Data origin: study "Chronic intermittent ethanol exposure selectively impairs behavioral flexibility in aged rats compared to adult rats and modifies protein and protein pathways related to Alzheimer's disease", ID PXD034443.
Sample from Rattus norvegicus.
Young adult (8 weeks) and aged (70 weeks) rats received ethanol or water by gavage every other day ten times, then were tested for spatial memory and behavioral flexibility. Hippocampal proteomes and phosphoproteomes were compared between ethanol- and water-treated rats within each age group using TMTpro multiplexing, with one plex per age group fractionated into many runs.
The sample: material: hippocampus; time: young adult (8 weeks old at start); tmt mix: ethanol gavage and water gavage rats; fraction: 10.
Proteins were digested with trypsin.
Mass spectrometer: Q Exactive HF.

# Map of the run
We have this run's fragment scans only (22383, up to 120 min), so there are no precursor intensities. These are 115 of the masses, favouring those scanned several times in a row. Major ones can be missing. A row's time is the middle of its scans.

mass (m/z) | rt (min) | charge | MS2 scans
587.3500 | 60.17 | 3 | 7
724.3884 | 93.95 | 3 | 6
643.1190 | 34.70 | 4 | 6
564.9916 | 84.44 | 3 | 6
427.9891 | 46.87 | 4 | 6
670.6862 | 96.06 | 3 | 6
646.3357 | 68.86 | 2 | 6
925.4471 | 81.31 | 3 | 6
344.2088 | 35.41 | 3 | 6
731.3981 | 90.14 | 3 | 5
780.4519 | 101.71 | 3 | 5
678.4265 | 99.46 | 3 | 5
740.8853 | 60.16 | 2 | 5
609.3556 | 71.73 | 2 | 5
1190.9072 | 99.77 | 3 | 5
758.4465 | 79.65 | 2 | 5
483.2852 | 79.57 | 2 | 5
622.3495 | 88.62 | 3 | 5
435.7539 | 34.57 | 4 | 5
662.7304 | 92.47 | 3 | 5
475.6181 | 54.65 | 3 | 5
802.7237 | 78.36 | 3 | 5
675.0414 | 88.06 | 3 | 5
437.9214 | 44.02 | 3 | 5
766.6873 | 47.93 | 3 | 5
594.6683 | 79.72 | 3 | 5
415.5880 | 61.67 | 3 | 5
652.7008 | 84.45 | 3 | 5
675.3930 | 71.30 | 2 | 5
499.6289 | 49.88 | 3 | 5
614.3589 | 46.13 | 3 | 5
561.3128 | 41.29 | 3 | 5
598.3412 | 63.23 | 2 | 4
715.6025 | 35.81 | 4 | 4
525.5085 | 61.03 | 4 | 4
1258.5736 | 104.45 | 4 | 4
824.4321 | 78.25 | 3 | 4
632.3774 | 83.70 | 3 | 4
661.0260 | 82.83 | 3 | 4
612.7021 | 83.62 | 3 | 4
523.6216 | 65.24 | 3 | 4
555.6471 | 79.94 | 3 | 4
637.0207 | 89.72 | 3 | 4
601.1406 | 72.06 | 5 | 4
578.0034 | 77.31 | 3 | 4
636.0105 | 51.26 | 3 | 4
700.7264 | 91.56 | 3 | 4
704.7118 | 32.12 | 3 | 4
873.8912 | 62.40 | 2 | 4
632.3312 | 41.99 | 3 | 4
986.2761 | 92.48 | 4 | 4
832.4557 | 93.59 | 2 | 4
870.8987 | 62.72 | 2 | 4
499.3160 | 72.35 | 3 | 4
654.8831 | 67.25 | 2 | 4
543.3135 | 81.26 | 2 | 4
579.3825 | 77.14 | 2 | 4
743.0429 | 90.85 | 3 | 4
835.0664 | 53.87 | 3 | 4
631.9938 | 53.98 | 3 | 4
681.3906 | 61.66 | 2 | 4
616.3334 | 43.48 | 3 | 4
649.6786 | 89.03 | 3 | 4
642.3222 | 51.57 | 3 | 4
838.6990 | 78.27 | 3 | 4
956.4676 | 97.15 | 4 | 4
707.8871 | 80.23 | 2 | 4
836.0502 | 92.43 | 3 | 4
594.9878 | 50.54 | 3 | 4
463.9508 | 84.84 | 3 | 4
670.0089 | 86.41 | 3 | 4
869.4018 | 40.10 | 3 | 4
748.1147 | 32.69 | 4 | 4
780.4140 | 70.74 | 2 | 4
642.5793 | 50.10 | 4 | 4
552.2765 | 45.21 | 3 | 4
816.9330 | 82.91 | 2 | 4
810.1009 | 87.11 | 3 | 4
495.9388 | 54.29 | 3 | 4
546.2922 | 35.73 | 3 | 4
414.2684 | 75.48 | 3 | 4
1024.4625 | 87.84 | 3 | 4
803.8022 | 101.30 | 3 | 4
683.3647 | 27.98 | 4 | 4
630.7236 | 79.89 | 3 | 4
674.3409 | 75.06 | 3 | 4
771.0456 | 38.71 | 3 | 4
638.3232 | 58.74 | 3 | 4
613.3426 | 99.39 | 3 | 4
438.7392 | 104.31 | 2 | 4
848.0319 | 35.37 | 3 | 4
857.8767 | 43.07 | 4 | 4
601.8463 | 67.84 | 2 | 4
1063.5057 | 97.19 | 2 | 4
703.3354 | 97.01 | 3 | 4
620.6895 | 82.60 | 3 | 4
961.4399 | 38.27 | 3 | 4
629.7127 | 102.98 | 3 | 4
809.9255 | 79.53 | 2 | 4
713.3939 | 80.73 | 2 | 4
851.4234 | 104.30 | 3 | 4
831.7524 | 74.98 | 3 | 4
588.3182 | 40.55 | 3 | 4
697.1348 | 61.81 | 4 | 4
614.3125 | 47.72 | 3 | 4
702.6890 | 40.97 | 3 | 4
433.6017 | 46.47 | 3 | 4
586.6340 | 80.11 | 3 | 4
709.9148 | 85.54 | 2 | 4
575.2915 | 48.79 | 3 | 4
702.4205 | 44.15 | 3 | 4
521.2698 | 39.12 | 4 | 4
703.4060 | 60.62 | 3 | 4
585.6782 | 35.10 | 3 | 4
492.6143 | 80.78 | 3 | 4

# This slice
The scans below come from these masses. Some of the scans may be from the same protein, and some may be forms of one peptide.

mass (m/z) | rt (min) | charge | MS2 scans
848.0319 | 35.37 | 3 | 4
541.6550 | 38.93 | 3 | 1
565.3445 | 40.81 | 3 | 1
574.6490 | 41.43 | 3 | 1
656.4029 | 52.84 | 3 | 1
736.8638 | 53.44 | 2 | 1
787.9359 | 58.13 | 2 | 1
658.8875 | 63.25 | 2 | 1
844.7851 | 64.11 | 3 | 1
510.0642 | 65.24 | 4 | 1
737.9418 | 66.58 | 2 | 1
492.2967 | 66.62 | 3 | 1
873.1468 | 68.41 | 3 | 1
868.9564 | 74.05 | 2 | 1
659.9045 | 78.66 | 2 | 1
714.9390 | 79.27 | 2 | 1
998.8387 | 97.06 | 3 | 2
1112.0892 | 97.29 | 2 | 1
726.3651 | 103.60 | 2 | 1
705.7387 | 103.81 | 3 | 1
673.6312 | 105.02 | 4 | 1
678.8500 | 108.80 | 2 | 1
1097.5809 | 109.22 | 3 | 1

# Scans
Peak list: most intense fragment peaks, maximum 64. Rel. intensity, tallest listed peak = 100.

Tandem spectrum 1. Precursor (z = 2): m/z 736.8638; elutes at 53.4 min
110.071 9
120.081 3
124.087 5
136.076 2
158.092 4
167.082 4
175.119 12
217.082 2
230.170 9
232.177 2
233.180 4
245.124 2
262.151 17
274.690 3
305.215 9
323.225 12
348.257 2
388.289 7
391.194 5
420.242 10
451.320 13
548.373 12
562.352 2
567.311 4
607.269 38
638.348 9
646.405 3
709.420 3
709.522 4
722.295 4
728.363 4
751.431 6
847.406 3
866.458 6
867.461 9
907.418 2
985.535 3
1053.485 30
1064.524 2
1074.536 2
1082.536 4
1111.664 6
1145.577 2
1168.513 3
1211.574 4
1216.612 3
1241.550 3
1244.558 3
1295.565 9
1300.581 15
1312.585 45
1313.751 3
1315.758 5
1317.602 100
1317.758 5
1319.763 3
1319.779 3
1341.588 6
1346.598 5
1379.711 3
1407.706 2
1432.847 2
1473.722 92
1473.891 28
Peptide matches:
1) (tmtpro)-DFALDSEESR, probability 99%
From: CCR4-NOT transcription complex, subunit 1 (Cnot1, G3V7M0)
Ions assigned: 607.269: y5, 1053.485: y9, 262.151: y2, 175.119: y1, 420.242: b1, 305.215: tag ion, 638.348: b3, 751.431: b4, 866.458: b5, 391.194: y3, 567.311: b2, 1082.536: b7, 1211.574: b8, 158.092: y1-NH3, 722.295: y6, 120.081: immonium F, 245.124: y2-NH3, 1064.524: b7-H2O

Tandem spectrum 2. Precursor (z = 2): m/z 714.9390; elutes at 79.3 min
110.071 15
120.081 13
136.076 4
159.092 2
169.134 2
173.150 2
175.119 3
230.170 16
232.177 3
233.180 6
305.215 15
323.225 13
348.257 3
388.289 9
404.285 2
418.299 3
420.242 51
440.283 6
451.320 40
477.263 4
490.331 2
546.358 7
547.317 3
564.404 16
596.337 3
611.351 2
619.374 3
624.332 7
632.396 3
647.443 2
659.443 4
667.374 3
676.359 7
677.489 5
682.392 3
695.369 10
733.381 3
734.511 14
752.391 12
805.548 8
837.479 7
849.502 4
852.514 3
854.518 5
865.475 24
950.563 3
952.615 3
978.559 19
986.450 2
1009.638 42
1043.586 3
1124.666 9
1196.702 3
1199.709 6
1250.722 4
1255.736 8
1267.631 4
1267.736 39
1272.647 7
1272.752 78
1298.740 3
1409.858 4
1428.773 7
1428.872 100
Peptide matches:
1) (tmtpro)-N(deam)GFAGLIK(tmtpro), probability 99%
From: Leucine-rich repeat transmembrane neuronal protein 2 (Lrrtm2, D4A7P2)
Ions assigned: 1428.872: precursor, 420.242: b1, 1009.638: y7, 451.320: y1, 865.475: b6, 978.559: b7, 564.404: y2, 305.215: tag ion, 734.511: y4, 120.081: immonium F, 752.391: b5, 695.369: b4, 805.548: y5, 837.479: a6, 624.332: b3, 677.489: y3, 477.263: b2, 596.337: a3, 952.615: y6, 950.563: a7, 667.374: a4

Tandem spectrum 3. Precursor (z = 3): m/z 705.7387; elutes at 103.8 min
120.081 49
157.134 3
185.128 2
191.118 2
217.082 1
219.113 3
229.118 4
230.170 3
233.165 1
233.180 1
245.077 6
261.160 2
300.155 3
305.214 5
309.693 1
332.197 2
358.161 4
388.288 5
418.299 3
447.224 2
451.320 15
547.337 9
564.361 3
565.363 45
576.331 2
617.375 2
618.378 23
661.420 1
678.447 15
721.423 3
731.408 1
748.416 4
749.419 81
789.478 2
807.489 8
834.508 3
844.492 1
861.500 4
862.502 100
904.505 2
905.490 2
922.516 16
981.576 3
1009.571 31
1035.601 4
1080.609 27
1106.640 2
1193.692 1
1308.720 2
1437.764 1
Peptide matches:
1) (tmtpro)-LEAMLFAIDEINK(tmtpro), probability 99%
From: Metabotropic glutamate receptor 3 (Grm3, P31422)
Ions assigned: 862.502: b5, 749.419: b4, 120.081: immonium F, 565.363: y2, 1009.571: b6, 1080.609: b7, 618.378: b3, 922.516: y5, 678.447: y3, 451.320: y1, 547.337: b2, 807.489: y4, 245.077: DE internal, 305.214: tag ion, 1035.601: y6, 358.161: IDE internal, 229.118: ID internal, 219.113: FA internal, 834.508: a5, 300.155: AID internal, 418.299: b1, 721.423: a4, 157.134: AI-CO internal, 981.576: a6, 191.118: FA-CO internal, 789.478: y4-H2O, 447.224: FAID internal, 905.490: y5-NH3, 1308.720: b9, 261.160: LF internal, 332.197: LFA internal, 185.128: AI internal, 1106.640: y7, 904.505: y5-H2O, 661.420: y3-NH3, 1193.692: b8, 217.082: DE-CO internal, 233.165: LF-CO internal, 1437.764: b10, 731.408: b4-H2O, 844.492: b5-H2O

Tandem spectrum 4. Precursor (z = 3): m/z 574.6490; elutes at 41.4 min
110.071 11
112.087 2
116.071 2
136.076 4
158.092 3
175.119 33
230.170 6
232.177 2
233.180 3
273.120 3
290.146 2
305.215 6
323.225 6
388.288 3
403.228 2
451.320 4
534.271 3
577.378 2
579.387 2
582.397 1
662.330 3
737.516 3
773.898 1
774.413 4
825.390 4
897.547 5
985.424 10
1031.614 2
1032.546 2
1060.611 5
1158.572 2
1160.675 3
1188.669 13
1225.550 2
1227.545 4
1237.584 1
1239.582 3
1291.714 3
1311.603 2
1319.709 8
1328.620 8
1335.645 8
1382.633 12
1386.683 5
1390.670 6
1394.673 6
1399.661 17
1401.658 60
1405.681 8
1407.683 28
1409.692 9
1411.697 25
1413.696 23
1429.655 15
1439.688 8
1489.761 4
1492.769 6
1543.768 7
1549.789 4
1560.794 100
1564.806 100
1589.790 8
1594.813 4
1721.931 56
Peptide matches:
1) (tmtpro)-K(tmtpro)C(cam)YQMIDR, probability 90%
From: Protein prune homolog 2 (Prune2, Q5BJR4)
Ions assigned: 1721.931: precursor, 175.119: y1, 1188.669: b4, 985.424: y7, 1319.709: b5, 305.215: tag ion, 1060.611: b3, 897.547: b2, 825.390: y6, 136.076: immonium Y, 774.413: b7++, 737.516: b1, 534.271: y4, 1291.714: a5, 158.092: y1-NH3, 662.330: y5, 1160.675: a4, 273.120: y2-NH3, 112.087: immonium R-NH3, 290.146: y2, 403.228: y3

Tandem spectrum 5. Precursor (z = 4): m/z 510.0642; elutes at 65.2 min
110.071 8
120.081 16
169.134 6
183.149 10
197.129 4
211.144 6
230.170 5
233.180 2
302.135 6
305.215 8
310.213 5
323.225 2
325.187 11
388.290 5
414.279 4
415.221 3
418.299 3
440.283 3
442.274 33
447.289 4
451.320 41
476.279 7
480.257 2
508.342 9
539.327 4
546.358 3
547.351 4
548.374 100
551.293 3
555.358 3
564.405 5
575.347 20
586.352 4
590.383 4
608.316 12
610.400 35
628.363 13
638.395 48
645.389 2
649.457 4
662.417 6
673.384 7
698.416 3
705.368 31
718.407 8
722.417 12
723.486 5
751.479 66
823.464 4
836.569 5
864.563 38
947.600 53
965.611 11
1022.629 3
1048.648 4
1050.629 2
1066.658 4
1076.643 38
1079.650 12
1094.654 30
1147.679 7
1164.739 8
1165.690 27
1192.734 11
Peptide matches:
1) (tmtpro)-HPVLLTEAPLNPK(tmtpro), probability 99%
From: Actin, cytoplasmic 2 (Actg1, P63259) (or a close relative)
Ions assigned: 548.374: y2, 751.479: b4, 947.600: b6-H2O, 638.395: b3, 451.320: y1, 1076.643: b7-H2O, 864.563: b5, 610.400: a3, 442.274: b1, 1094.654: b7, 1165.690: b8, 325.187: PLN internal, 965.611: b6, 183.149: PL-CO internal, 110.071: immonium H, 305.215: tag ion, 1147.679: b8-H2O, 662.417: y3, 302.135: TEA internal, 211.144: PL internal, 169.134: PV-CO internal, 723.486: a4, 836.569: a5, 310.213: PVL internal, 1066.658: a7, 197.129: PV internal, 539.327: b2, 414.279: a1, 415.221: LTEA internal, 645.389: y3-NH3

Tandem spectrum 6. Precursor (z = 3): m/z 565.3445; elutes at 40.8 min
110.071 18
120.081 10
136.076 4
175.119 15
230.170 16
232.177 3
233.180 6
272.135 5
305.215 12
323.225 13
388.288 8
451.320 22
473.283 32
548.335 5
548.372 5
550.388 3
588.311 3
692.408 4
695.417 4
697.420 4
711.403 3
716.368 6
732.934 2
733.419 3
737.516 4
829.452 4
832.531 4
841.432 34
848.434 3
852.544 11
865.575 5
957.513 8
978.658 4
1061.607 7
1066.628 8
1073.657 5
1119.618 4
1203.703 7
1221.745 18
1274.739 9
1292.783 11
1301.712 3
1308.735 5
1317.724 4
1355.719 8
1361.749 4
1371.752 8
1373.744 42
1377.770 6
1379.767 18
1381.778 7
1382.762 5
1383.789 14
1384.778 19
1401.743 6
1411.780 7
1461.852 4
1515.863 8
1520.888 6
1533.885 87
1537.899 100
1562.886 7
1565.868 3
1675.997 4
Peptide matches:
1) (tmtpro)-K(tmtpro)QIQDAINR, probability 99%
From: ATP synthase peripheral stalk subunit b, mitochondrial (Atp5pb, P19511)
Ions assigned: 473.283: y4, 1221.745: b5, 175.119: y1, 305.215: tag ion, 1292.783: b6, 957.513: y8, 716.368: y6, 865.575: b2, 272.135: y2-NH3, 737.516: b1, 829.452: y7, 978.658: b3, 588.311: y5

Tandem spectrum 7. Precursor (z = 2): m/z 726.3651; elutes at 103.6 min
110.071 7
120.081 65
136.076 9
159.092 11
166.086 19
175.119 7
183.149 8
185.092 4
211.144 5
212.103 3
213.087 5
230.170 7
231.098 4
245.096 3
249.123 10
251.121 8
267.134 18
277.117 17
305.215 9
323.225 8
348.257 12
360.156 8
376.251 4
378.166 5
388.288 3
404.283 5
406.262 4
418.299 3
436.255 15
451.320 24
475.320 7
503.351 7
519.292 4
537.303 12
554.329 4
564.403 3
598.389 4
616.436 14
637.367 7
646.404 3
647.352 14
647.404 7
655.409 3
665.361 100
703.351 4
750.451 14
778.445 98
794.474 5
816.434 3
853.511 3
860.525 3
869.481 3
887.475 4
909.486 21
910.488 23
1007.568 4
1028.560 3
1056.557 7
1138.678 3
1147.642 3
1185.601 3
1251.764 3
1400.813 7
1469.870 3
Peptide matches:
1) (tmtpro)-MTQIMFETF, probability 99%
From: Actin, cytoplasmic 2 (Actg1, P63259) (or a close relative)
Ions assigned: 665.361: b3, 778.445: b4, 120.081: immonium F, 910.488: b5 13C, 909.486: b5, 166.086: y1, 267.134: y2, 277.117: FE internal, 436.255: b1, 750.451: a4, 647.352: b3-H2O, 537.303: b2, 249.123: y2-H2O, 305.215: tag ion, 637.367: a3, 1056.557: b6, 213.087: ET-H2O internal, 378.166: y3-H2O, 519.292: b2-H2O, 231.098: ET internal, 1185.601: b7, 1028.560: a6

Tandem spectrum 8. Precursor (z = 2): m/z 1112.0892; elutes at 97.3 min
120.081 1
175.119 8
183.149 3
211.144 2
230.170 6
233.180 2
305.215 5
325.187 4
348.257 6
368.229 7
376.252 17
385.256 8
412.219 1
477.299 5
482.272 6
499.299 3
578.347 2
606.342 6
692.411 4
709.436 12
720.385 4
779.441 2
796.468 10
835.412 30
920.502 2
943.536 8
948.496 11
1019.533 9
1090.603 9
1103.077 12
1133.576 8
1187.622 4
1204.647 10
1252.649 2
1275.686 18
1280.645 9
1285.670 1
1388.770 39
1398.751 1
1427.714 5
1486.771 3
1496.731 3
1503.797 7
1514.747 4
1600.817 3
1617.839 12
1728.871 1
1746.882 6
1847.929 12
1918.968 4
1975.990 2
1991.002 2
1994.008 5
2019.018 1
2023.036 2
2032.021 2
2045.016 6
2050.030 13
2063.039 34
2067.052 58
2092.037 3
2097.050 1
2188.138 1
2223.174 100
Peptide matches:
1) (tmtpro)-ATENDIANFFSPLNPIR, probability 99%
From: Heterogeneous nuclear ribonucleoprotein H3 (Hnrnph3, D4ABK7)
Ions assigned: 2223.174: precursor, 1388.770: y12, 835.412: b5, 1275.686: y11, 376.252: b1, 1617.839: y14, 709.436: y6, 1103.077: precursor-H2O++, 1847.929: y16, 948.496: b6, 1204.647: y10, 796.468: y7, 1019.533: b7, 1090.603: y9, 1280.645: b9, 943.536: y8, 1133.576: b8, 175.119: y1, 385.256: y3, 368.229: y3-NH3, 1503.797: y13, 482.272: y4-NH3, 1746.882: y15, 348.257: a1, 606.342: b3, 477.299: b2, 305.215: tag ion, 1427.714: b10, 720.385: b4, 1514.747: b11, 1918.968: b15-NH3, 325.187: PLN internal, 692.411: y6-NH3, 1187.622: y10-NH3, 499.299: y4, 1486.771: y13-NH3, 1496.731: b11-H2O, 183.149: PL-CO internal, 1600.817: y14-NH3, 211.144: PL internal, 578.347: a3, 920.502: a6, 2032.021: b16-NH3, 779.441: y7-NH3, 1252.649: a9, 120.081: immonium F, 412.219: SPLN internal, 1728.871: y15-H2O

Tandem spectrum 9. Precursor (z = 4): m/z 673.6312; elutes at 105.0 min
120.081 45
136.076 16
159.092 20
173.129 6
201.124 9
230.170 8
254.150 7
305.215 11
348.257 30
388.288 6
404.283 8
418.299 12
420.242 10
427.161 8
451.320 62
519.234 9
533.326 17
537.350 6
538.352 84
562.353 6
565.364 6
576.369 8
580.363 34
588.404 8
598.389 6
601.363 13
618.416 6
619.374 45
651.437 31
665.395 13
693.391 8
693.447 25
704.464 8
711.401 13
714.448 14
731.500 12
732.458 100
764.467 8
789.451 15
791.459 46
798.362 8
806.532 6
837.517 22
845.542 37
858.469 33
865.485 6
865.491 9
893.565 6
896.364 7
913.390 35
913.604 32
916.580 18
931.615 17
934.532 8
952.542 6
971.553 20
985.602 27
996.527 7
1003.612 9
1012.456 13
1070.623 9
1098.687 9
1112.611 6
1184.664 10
Peptide matches:
1) (tmtpro)-IGGSILASLSTFQQM(ox)WISK(tmtpro), probability 98%
From: Actin, cytoplasmic 2 (Actg1, P63259) (or a close relative)
Ions assigned: 732.458: b5, 538.352: y2, 451.320: y1, 120.081: immonium F, 619.374: b4, 845.542: b6, 651.437: y3, 985.602: b8-H2O, 837.517: y4, 159.092: immonium W, 916.580: b7, 714.448: b5-H2O, 601.363: b4-H2O, 418.299: b1, 305.215: tag ion, 1003.612: b8, 201.124: SI internal, 1098.687: b9-H2O, 704.464: a5, 173.129: SI-CO internal, 1112.611: y6

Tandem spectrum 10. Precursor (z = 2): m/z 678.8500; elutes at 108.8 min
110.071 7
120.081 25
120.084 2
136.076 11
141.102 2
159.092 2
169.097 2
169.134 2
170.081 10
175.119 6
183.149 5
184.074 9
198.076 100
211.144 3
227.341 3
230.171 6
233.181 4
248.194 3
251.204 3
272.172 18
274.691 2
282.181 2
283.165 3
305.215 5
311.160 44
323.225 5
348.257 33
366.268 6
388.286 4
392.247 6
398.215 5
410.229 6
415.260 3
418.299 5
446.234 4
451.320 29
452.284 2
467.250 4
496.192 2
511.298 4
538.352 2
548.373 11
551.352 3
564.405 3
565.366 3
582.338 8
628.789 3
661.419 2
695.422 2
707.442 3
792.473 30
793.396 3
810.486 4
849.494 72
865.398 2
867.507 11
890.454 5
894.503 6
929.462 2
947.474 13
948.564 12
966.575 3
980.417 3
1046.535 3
Peptide matches: no reliable match

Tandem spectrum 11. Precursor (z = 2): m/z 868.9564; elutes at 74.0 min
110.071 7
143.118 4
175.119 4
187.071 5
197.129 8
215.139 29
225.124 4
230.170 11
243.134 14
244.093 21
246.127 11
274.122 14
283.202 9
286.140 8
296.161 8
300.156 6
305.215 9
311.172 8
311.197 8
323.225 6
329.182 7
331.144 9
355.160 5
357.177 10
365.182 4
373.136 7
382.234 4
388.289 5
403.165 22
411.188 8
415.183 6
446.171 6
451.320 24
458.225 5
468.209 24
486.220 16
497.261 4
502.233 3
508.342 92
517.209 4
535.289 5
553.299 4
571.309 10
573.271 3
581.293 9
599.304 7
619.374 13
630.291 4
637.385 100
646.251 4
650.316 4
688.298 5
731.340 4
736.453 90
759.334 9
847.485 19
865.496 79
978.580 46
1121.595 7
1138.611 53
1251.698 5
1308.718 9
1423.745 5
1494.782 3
Peptide matches:
1) EIADGLC(cam)LEVEGK(tmtpro), probability 99%
From: Translationally-controlled tumor protein (Tpt1, P63029)
Ions assigned: 637.385: y3, 508.342: y2, 736.453: y4, 865.496: y5, 1138.611: y7, 978.580: y6, 215.139: a2, 451.320: y1, 468.209: b5-H2O, 403.165: C(cam)LE internal, 244.093: ADG internal, 847.485: y5-H2O, 486.220: b5, 274.122: LC(cam) internal, 243.134: b2, 619.374: y3-H2O, 246.127: LC(cam)-CO internal, 571.309: a6, 357.177: IADG internal, 581.293: b6-H2O, 305.215: tag ion, 759.334: b7, 331.144: GLC(cam) internal, 1308.718: y9, 411.188: b4-H2O, 296.161: b3-H2O, 286.140: DGL internal, 1121.595: y7-NH3, 599.304: b6, 446.171: DGLC(cam) internal, 415.183: EVEG internal, 300.156: IAD internal, 1423.745: y10, 187.071: AD internal, 1251.698: y8, 458.225: a5, 225.124: b2-H2O, 731.340: a7, 1494.782: y11, 502.233: C(cam)LEV internal

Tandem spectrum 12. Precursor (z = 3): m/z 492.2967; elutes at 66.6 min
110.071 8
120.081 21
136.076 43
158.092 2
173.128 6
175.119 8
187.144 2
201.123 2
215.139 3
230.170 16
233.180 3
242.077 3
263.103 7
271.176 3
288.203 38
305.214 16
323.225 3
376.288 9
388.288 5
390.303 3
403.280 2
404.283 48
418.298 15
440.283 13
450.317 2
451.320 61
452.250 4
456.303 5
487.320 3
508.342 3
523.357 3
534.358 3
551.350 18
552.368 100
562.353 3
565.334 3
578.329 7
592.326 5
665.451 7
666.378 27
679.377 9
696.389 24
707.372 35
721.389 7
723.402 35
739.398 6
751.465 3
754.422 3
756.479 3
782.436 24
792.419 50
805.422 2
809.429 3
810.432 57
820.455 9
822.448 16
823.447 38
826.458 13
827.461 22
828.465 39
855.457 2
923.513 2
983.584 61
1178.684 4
Peptide matches:
1) (tmtpro)-VFDGSITK(tmtpro), probability 99%
From: Angiotensin-converting enzyme (Ace, P47820)
Ions assigned: 552.368: y2, 451.320: y1, 810.432: b5, 792.419: b5-H2O, 404.283: b1, 723.402: b4, 666.378: b3, 782.436: a5, 120.081: immonium F, 551.350: b2, 305.214: tag ion, 376.288: a1, 263.103: FD internal, 665.451: y3, 173.128: SI-CO internal, 534.358: y2-H2O, 523.357: a2, 215.139: IT internal, 187.144: IT-CO internal, 923.513: b6, 201.123: SI internal

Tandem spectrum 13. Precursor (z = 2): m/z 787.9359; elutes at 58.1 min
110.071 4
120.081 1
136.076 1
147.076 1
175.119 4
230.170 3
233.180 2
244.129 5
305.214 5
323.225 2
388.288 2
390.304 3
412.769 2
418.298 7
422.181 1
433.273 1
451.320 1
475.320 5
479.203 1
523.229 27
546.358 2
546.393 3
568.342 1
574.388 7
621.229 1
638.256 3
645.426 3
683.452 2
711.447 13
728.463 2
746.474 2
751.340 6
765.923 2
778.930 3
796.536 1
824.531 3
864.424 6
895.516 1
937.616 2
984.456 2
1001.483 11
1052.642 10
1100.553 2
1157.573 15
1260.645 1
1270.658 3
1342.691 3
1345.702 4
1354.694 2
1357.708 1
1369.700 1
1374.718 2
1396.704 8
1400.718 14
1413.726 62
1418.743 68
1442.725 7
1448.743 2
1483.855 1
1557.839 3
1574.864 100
Peptide matches:
1) (tmtpro)-LGVHILDTC(cam)SR, probability 99%
From: Metabotropic glutamate receptor 3 (Grm3, P31422)
Ions assigned: 1574.864: precursor, 523.229: y4, 1157.573: y10, 711.447: b4, 1001.483: y8, 1052.642: b7, 574.388: b3, 418.298: b1, 751.340: y6, 864.424: y7, 475.320: b2, 305.214: tag ion, 175.119: y1, 110.071: immonium H, 390.304: a1, 824.531: b5, 778.930: precursor-H2O++, 546.393: a3, 638.256: y5, 1100.553: y9, 683.452: a4, 937.616: b6, 984.456: y8-NH3, 412.769: b5++, 796.536: a5, 621.229: y5-NH3, 422.181: y3, 568.342: b8-H2O++

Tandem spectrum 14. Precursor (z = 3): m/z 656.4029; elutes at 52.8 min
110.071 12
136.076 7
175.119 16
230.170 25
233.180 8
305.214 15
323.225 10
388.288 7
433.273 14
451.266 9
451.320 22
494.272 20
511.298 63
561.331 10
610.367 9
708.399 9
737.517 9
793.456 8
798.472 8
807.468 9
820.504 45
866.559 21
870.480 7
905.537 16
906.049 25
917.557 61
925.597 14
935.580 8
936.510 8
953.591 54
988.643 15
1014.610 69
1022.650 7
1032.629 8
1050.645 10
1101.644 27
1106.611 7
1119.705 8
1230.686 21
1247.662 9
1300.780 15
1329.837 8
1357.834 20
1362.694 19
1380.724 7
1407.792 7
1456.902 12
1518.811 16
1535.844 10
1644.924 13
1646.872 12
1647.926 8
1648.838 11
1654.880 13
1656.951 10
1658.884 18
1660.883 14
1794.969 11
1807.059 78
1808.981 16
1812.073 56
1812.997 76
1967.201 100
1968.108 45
Peptide matches:
1) (tmtpro)-K(tmtpro)ESPPPLVPPAAR, probability 99%
From: Methylosome protein WDR77 (Wdr77, Q4QR85)
Ions assigned: 1967.201: precursor, 1014.610: y10, 511.298: y5, 917.557: y9, 953.591: b3, 820.504: y8, 1101.644: y11, 866.559: b2, 1230.686: y12, 1357.834: b7, 494.272: y5-NH3, 175.119: y1, 305.214: tag ion, 925.597: a3, 1456.902: b8, 1050.645: b4, 737.517: b1, 610.367: y6, 935.580: b3-H2O, 1032.629: b4-H2O, 1329.837: a7, 1022.650: a4

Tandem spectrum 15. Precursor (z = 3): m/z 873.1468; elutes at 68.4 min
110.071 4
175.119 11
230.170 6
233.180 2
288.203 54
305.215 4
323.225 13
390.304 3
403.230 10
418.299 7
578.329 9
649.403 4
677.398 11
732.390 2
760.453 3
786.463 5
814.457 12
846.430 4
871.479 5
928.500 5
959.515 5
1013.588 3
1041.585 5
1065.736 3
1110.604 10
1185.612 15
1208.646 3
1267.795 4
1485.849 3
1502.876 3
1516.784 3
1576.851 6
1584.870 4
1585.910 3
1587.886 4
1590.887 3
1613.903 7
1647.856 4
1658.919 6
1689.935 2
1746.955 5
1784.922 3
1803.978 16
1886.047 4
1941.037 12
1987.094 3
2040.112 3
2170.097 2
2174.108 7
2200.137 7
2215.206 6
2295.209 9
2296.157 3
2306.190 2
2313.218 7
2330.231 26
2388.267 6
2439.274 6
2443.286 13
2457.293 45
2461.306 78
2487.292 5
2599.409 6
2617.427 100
Peptide matches: none found

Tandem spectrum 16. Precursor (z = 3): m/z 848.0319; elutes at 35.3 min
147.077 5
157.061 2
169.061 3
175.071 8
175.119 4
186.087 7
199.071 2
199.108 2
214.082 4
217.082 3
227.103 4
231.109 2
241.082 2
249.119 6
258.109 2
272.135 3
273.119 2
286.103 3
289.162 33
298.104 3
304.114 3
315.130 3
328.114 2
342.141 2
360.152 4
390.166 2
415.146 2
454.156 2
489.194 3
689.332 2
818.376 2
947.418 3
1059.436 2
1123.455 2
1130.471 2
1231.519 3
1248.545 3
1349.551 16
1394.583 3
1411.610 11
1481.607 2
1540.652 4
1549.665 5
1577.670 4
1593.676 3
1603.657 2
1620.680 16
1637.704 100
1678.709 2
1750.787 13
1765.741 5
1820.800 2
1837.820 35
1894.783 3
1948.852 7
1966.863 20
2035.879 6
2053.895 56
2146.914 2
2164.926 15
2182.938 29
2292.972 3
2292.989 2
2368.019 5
Peptide matches:
1) SSGQESESIPEYTAEEEREDNR, probability 99%
From: Protein prune homolog 2 (Prune2, Q5BJR4)
Ions assigned: 1637.704: y13, 2053.895: y17, 1837.820: y15, 289.162: y2, 2182.938: y18, 1966.863: y16, 1620.680: y13-NH3, 2164.926: y18-H2O, 1750.787: y14, 1411.610: y11, 175.071: b2, 186.087: GQ internal, 1948.852: y16-H2O, 2035.879: y17-H2O, 147.077: a2, 2368.019: y20, 227.103: PE internal, 175.119: y1, 1577.670: b15-H2O, 1540.652: y12, 360.152: b4, 214.082: b3-H2O, 217.082: ES internal, 1248.545: y10, 272.135: y2-NH3, 304.114: SES internal, 1231.519: y10-NH3, 286.103: SES-H2O internal, 1394.583: y11-NH3, 947.418: y7, 315.130: GQE internal, 489.194: b5, 273.119: SGQ internal, 1130.471: y9-NH3, 199.071: ES-H2O internal, 1059.436: y8-NH3, 258.109: QE internal, 689.332: y5, 2292.989: y19-H2O, 157.061: b2-H2O, 390.166: PEY internal, 199.108: PE-CO internal, 1820.800: y15-NH3, 342.141: b4-H2O, 818.376: y6

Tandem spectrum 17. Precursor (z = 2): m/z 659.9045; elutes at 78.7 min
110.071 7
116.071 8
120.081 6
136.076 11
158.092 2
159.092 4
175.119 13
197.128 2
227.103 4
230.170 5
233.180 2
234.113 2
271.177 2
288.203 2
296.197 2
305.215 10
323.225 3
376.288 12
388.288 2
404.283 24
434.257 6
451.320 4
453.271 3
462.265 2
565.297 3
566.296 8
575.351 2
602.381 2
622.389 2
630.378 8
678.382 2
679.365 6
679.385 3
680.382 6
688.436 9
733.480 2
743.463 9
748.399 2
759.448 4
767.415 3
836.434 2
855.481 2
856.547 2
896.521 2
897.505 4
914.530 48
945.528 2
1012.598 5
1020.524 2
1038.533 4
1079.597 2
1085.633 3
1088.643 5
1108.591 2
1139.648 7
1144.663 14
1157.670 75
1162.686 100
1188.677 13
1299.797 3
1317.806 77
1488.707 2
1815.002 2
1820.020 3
Peptide matches:
1) (tmtpro)-VPEIISSIR as its M+1 isotope, probability 90%
From: TBC1 domain family member 1 (Tbc1d1, A0A8I5ZMX5)
Ions assigned: 1317.806: precursor, 914.530: y8, 404.283: b1, 175.119: y1, 376.288: a1, 305.215: tag ion, 688.436: y6, 743.463: b4, 630.378: b3, 1012.598: b7-H2O, 897.505: y8-NH3, 453.271: PEII internal, 158.092: y1-NH3, 271.177: y2-NH3, 856.547: b5, 462.265: y4, 575.351: y5, 896.521: y8-H2O, 288.203: y2, 602.381: a3

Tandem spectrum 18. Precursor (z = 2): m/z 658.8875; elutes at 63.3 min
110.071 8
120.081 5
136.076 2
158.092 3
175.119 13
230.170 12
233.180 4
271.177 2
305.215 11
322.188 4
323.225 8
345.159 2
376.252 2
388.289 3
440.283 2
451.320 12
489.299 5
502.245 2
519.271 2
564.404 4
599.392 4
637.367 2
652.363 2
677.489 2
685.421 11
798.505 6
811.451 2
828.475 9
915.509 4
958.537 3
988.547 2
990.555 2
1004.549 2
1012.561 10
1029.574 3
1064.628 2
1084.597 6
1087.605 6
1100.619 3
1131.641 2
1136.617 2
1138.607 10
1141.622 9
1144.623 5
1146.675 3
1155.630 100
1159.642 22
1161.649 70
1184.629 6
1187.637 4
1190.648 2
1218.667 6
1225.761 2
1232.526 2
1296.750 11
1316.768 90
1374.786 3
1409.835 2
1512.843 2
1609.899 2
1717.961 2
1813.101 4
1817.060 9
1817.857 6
Peptide matches:
1) (tmtpro)-PSPVIC(cam)ALR, probability 90%
From: Metabotropic glutamate receptor 3 (Grm3, P31422)
Ions assigned: 1316.768: precursor, 175.119: y1, 305.215: tag ion, 685.421: b4, 828.475: y7, 798.505: b5, 489.299: b2, 915.509: y8, 1029.574: b7, 158.092: y1-NH3, 958.537: b6, 271.177: y2-NH3, 519.271: y4, 811.451: y7-NH3, 502.245: y4-NH3

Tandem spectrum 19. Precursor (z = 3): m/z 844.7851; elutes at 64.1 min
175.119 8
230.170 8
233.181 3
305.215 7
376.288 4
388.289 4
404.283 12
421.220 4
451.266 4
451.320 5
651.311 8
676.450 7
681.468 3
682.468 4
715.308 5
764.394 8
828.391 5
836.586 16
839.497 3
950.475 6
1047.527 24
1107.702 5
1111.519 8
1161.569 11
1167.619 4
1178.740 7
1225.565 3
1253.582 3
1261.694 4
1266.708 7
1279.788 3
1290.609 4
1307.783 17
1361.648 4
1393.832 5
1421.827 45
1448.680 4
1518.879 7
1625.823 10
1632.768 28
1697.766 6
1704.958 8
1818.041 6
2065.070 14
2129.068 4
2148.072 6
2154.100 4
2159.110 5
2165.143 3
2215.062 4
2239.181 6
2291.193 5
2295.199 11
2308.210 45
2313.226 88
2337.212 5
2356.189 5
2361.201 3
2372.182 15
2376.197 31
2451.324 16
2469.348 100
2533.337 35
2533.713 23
Peptide matches:
1) (tmtpro)-VK(tmtpro)PSSAENPWLTEYM(ox)R, probability 99%
From: Centriole, cilia and spindle-associated protein (Ccsap, A0ABK0LGN9)
Ions assigned: 1421.827: b8, 1632.768: y14-CH4SO, 1047.527: y8-CH4SO, 1307.783: b7, 836.586: b2, 2065.070: y15-CH4SO, 404.283: b1, 1161.569: y9-CH4SO, 1704.958: b10, 1111.519: y8, 764.394: y6-CH4SO, 175.119: y1, 651.311: y5-CH4SO, 1518.879: b9, 305.215: tag ion, 1178.740: b6, 1818.041: b11, 950.475: y7-CH4SO, 1393.832: a8, 1107.702: b5, 828.391: y6, 715.308: y5, 1448.680: y12-CH4SO, 376.288: a1, 1290.609: y10-CH4SO, 421.220: y3-CH4SO, 1361.648: y11-CH4SO, 2129.068: y15, 1279.788: a7, 1225.565: y9

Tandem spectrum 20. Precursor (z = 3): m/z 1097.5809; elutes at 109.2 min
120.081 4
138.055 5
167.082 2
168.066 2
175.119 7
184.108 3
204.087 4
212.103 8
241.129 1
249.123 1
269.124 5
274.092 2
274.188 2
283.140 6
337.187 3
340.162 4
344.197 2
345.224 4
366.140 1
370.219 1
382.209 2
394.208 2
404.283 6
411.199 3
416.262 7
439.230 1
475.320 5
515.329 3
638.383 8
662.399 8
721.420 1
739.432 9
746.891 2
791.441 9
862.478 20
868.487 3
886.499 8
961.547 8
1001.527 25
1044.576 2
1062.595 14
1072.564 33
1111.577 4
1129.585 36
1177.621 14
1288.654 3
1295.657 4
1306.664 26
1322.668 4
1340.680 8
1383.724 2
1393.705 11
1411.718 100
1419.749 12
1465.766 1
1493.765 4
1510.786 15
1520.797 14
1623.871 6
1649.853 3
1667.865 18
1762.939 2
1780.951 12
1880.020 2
Peptide matches:
1) (tmtpro)-VAYTFDAGPNAVIFTLEDTVAEFVAAVR, probability 99%
From: Diphosphomevalonate decarboxylase (Mvd, Q62967)
Ions assigned: 1411.718: b11, 1129.585: b8, 1072.564: b7, 1306.664: y12, 1001.527: b6, 862.478: y8, 1667.865: y15, 1510.786: b12, 1177.621: y11, 1062.595: y10, 1520.797: y14, 1419.749: y13, 1780.951: y16, 1393.705: b11-H2O, 739.432: b4, 791.441: y7, 662.399: y6, 638.383: b3, 961.547: y9, 886.499: b5, 212.103: PN internal, 1340.680: b10, 175.119: y1, 416.262: y4, 283.140: PNA internal, 1623.871: b13, 404.283: b1, 269.124: GPN internal, 475.320: b2, 1111.577: b8-H2O, 1493.765: b12-NH3, 340.162: AGPN internal, 120.081: immonium F, 345.224: y3, 1322.668: b10-H2O, 515.329: y5, 1288.654: y12-H2O, 868.487: b5-H2O, 1649.853: y15-H2O, 184.108: PN-CO internal, 1880.020: y17, 382.209: PNAV internal, 1044.576: y10-H2O, 1762.939: y16-H2O, 274.188: y2, 1383.724: a11, 721.420: b4-H2O, 249.123: TF internal

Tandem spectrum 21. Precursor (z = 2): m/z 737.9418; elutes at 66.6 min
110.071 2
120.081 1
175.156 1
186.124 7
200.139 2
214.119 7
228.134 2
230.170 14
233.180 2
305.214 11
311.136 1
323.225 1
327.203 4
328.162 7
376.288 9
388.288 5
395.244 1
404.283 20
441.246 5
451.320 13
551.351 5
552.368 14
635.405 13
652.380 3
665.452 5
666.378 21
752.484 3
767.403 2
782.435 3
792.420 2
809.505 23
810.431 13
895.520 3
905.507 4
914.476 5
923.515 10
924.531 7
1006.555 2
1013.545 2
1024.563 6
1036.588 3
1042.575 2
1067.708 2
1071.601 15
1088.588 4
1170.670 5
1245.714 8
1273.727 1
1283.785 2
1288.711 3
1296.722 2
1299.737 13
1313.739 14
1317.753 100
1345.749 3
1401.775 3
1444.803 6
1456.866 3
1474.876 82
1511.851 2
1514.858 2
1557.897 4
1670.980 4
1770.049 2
The same neutral mass as scan 12, in a different charge state and at about the same time. Shared peaks include that scan's b1, b2, b3, b5, b6, y1, y2 and y3.
Peptide matches:
1) (tmtpro)-VFDGSITK(tmtpro), probability 99%
From: Angiotensin-converting enzyme (Ace, P47820)
Ions assigned: 1474.876: precursor, 809.505: y5, 666.378: b3, 404.283: b1, 1071.601: y7, 552.368: y2, 451.320: y1, 810.431: b5, 305.214: tag ion, 923.515: b6, 376.288: a1, 924.531: y6, 1024.563: b7, 551.351: b2, 665.452: y3, 905.507: b6-H2O, 752.484: y4, 895.520: a6, 782.435: a5, 1006.555: b7-H2O, 792.420: b5-H2O, 120.081: immonium F

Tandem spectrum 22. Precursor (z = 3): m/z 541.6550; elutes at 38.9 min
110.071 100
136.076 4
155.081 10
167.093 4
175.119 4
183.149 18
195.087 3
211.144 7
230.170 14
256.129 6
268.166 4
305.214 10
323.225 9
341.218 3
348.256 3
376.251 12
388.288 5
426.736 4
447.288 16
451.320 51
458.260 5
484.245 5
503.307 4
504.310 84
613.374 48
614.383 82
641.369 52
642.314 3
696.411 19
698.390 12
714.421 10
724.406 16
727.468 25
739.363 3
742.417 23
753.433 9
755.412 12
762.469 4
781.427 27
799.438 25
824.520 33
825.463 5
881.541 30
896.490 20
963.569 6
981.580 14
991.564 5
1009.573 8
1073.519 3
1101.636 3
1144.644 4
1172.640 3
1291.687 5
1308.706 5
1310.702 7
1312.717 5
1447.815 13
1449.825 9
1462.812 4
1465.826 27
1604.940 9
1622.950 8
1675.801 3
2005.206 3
Peptide matches:
1) (tmtpro)-AAGHTGPLYK(tmtpro), probability 99%
From: Angiotensin-converting enzyme (Ace, P47820)
Ions assigned: 110.071: immonium H, 504.310: b3, 614.383: y2, 641.369: b4, 451.320: y1, 613.374: a4, 824.520: y4, 881.541: y5, 781.427: b6-H2O, 727.468: y3, 799.438: b6, 742.417: b5, 896.490: b7, 183.149: PL-CO internal, 724.406: b5-H2O, 447.288: b2, 981.580: a8, 376.251: b1, 305.214: tag ion, 155.081: GP internal, 714.421: a5, 1622.950: precursor, 1009.573: b8, 211.144: PL internal, 256.129: TGP internal, 991.564: b8-H2O, 268.166: GPL internal, 136.076: immonium Y, 167.093: GH-CO internal, 1144.644: a9, 348.256: a1, 1101.636: y7-H2O, 195.087: GH internal, 1172.640: b9

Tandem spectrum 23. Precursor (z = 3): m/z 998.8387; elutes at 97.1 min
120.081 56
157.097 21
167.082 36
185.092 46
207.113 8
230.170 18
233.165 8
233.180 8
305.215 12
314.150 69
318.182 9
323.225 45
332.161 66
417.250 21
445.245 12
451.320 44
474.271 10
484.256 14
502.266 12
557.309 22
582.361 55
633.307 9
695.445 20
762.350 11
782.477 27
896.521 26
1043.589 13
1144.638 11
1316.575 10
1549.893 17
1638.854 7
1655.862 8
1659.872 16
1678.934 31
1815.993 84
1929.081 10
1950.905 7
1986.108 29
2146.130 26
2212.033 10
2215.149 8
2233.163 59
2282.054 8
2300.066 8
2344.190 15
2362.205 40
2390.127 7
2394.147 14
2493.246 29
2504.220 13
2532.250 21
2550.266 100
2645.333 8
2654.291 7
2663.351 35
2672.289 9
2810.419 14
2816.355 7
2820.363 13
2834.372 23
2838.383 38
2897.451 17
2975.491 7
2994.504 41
Peptide matches:
1) (tmtpro)-PSFLGMESC(cam)GIHETTFNSIMK(tmtpro), probability 90%
From: Actin, cytoplasmic 2 (Actg1, P63259) (or a close relative)
Ions assigned: 120.081: immonium F, 582.361: y2, 451.320: y1, 2994.504: precursor, 782.477: y4, 896.521: y5, 695.445: y3, 1043.589: y6, 305.215: tag ion, 1144.638: y7, 2282.054: b18-H2O, 2300.066: b18

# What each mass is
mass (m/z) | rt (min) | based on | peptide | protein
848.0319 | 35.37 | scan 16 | SSGQESESIPEYTAEEEREDNR | Prune2
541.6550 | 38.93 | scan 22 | (tmtpro)-AAGHTGPLYK(tmtpro) | Ace
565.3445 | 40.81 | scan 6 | (tmtpro)-K(tmtpro)QIQDAINR | Atp5pb
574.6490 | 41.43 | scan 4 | (tmtpro)-K(tmtpro)C(cam)YQMIDR | Prune2
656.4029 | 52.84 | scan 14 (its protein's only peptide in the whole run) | (tmtpro)-K(tmtpro)ESPPPLVPPAAR | Wdr77 (rests on one peptide)
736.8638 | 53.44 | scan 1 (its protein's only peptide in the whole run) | (tmtpro)-DFALDSEESR | Cnot1 (rests on one peptide)
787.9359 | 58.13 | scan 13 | (tmtpro)-LGVHILDTC(cam)SR | Grm3
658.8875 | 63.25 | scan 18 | (tmtpro)-PSPVIC(cam)ALR | Grm3
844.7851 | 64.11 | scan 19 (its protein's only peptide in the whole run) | (tmtpro)-VK(tmtpro)PSSAENPWLTEYM(ox)R | Ccsap (rests on one peptide)
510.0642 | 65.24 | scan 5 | (tmtpro)-HPVLLTEAPLNPK(tmtpro) | Actg1 (or a close relative)
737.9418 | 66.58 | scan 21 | (tmtpro)-VFDGSITK(tmtpro) | Ace
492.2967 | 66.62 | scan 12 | (tmtpro)-VFDGSITK(tmtpro) | Ace
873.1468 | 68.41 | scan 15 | not assigned | -
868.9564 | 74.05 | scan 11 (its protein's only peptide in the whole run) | EIADGLC(cam)LEVEGK(tmtpro) | Tpt1 (rests on one peptide)
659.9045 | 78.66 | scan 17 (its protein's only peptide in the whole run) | (tmtpro)-VPEIISSIR as its M+1 isotope | Tbc1d1 (rests on one peptide)
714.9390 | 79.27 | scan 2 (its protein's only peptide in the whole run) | (tmtpro)-N(deam)GFAGLIK(tmtpro) | Lrrtm2 (rests on one peptide)
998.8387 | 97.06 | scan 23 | (tmtpro)-PSFLGMESC(cam)GIHETTFNSIMK(tmtpro) | Actg1 (or a close relative)
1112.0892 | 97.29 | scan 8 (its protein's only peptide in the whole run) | (tmtpro)-ATENDIANFFSPLNPIR | Hnrnph3 (rests on one peptide)
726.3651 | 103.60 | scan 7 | (tmtpro)-MTQIMFETF | Actg1 (or a close relative)
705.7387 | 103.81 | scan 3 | (tmtpro)-LEAMLFAIDEINK(tmtpro) | Grm3
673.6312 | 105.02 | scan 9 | (tmtpro)-IGGSILASLSTFQQM(ox)WISK(tmtpro) | Actg1 (or a close relative)
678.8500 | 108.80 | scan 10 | not assigned | -
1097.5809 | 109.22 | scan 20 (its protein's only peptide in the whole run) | (tmtpro)-VAYTFDAGPNAVIFTLEDTVAEFVAAVR | Mvd (rests on one peptide)

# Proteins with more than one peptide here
- Scans 3, 13 and 18: 3 peptides of Metabotropic glutamate receptor 3 (Grm3, P31422). These scans cover residues 69-81, 91-101 and 636-644 of its 879 residues.
- Scans 4 and 16: 2 peptides of Protein prune homolog 2 (Prune2, Q5BJR4). These scans cover residues 94-115 and 215-222 of its 322 residues.
- Scans 5, 7, 9 and 23: 4 peptides of Actin, cytoplasmic 2 (Actg1, P63259). These scans cover residues 101-113, 119-127, 264-284 and 341-359 of its 375 residues. Each could also come from a close relative.
- Scans 12, 21 and 22: 2 peptides of Angiotensin-converting enzyme (Ace, P47820). These scans cover residues 1082-1089 and 1151-1160 of its 1313 residues.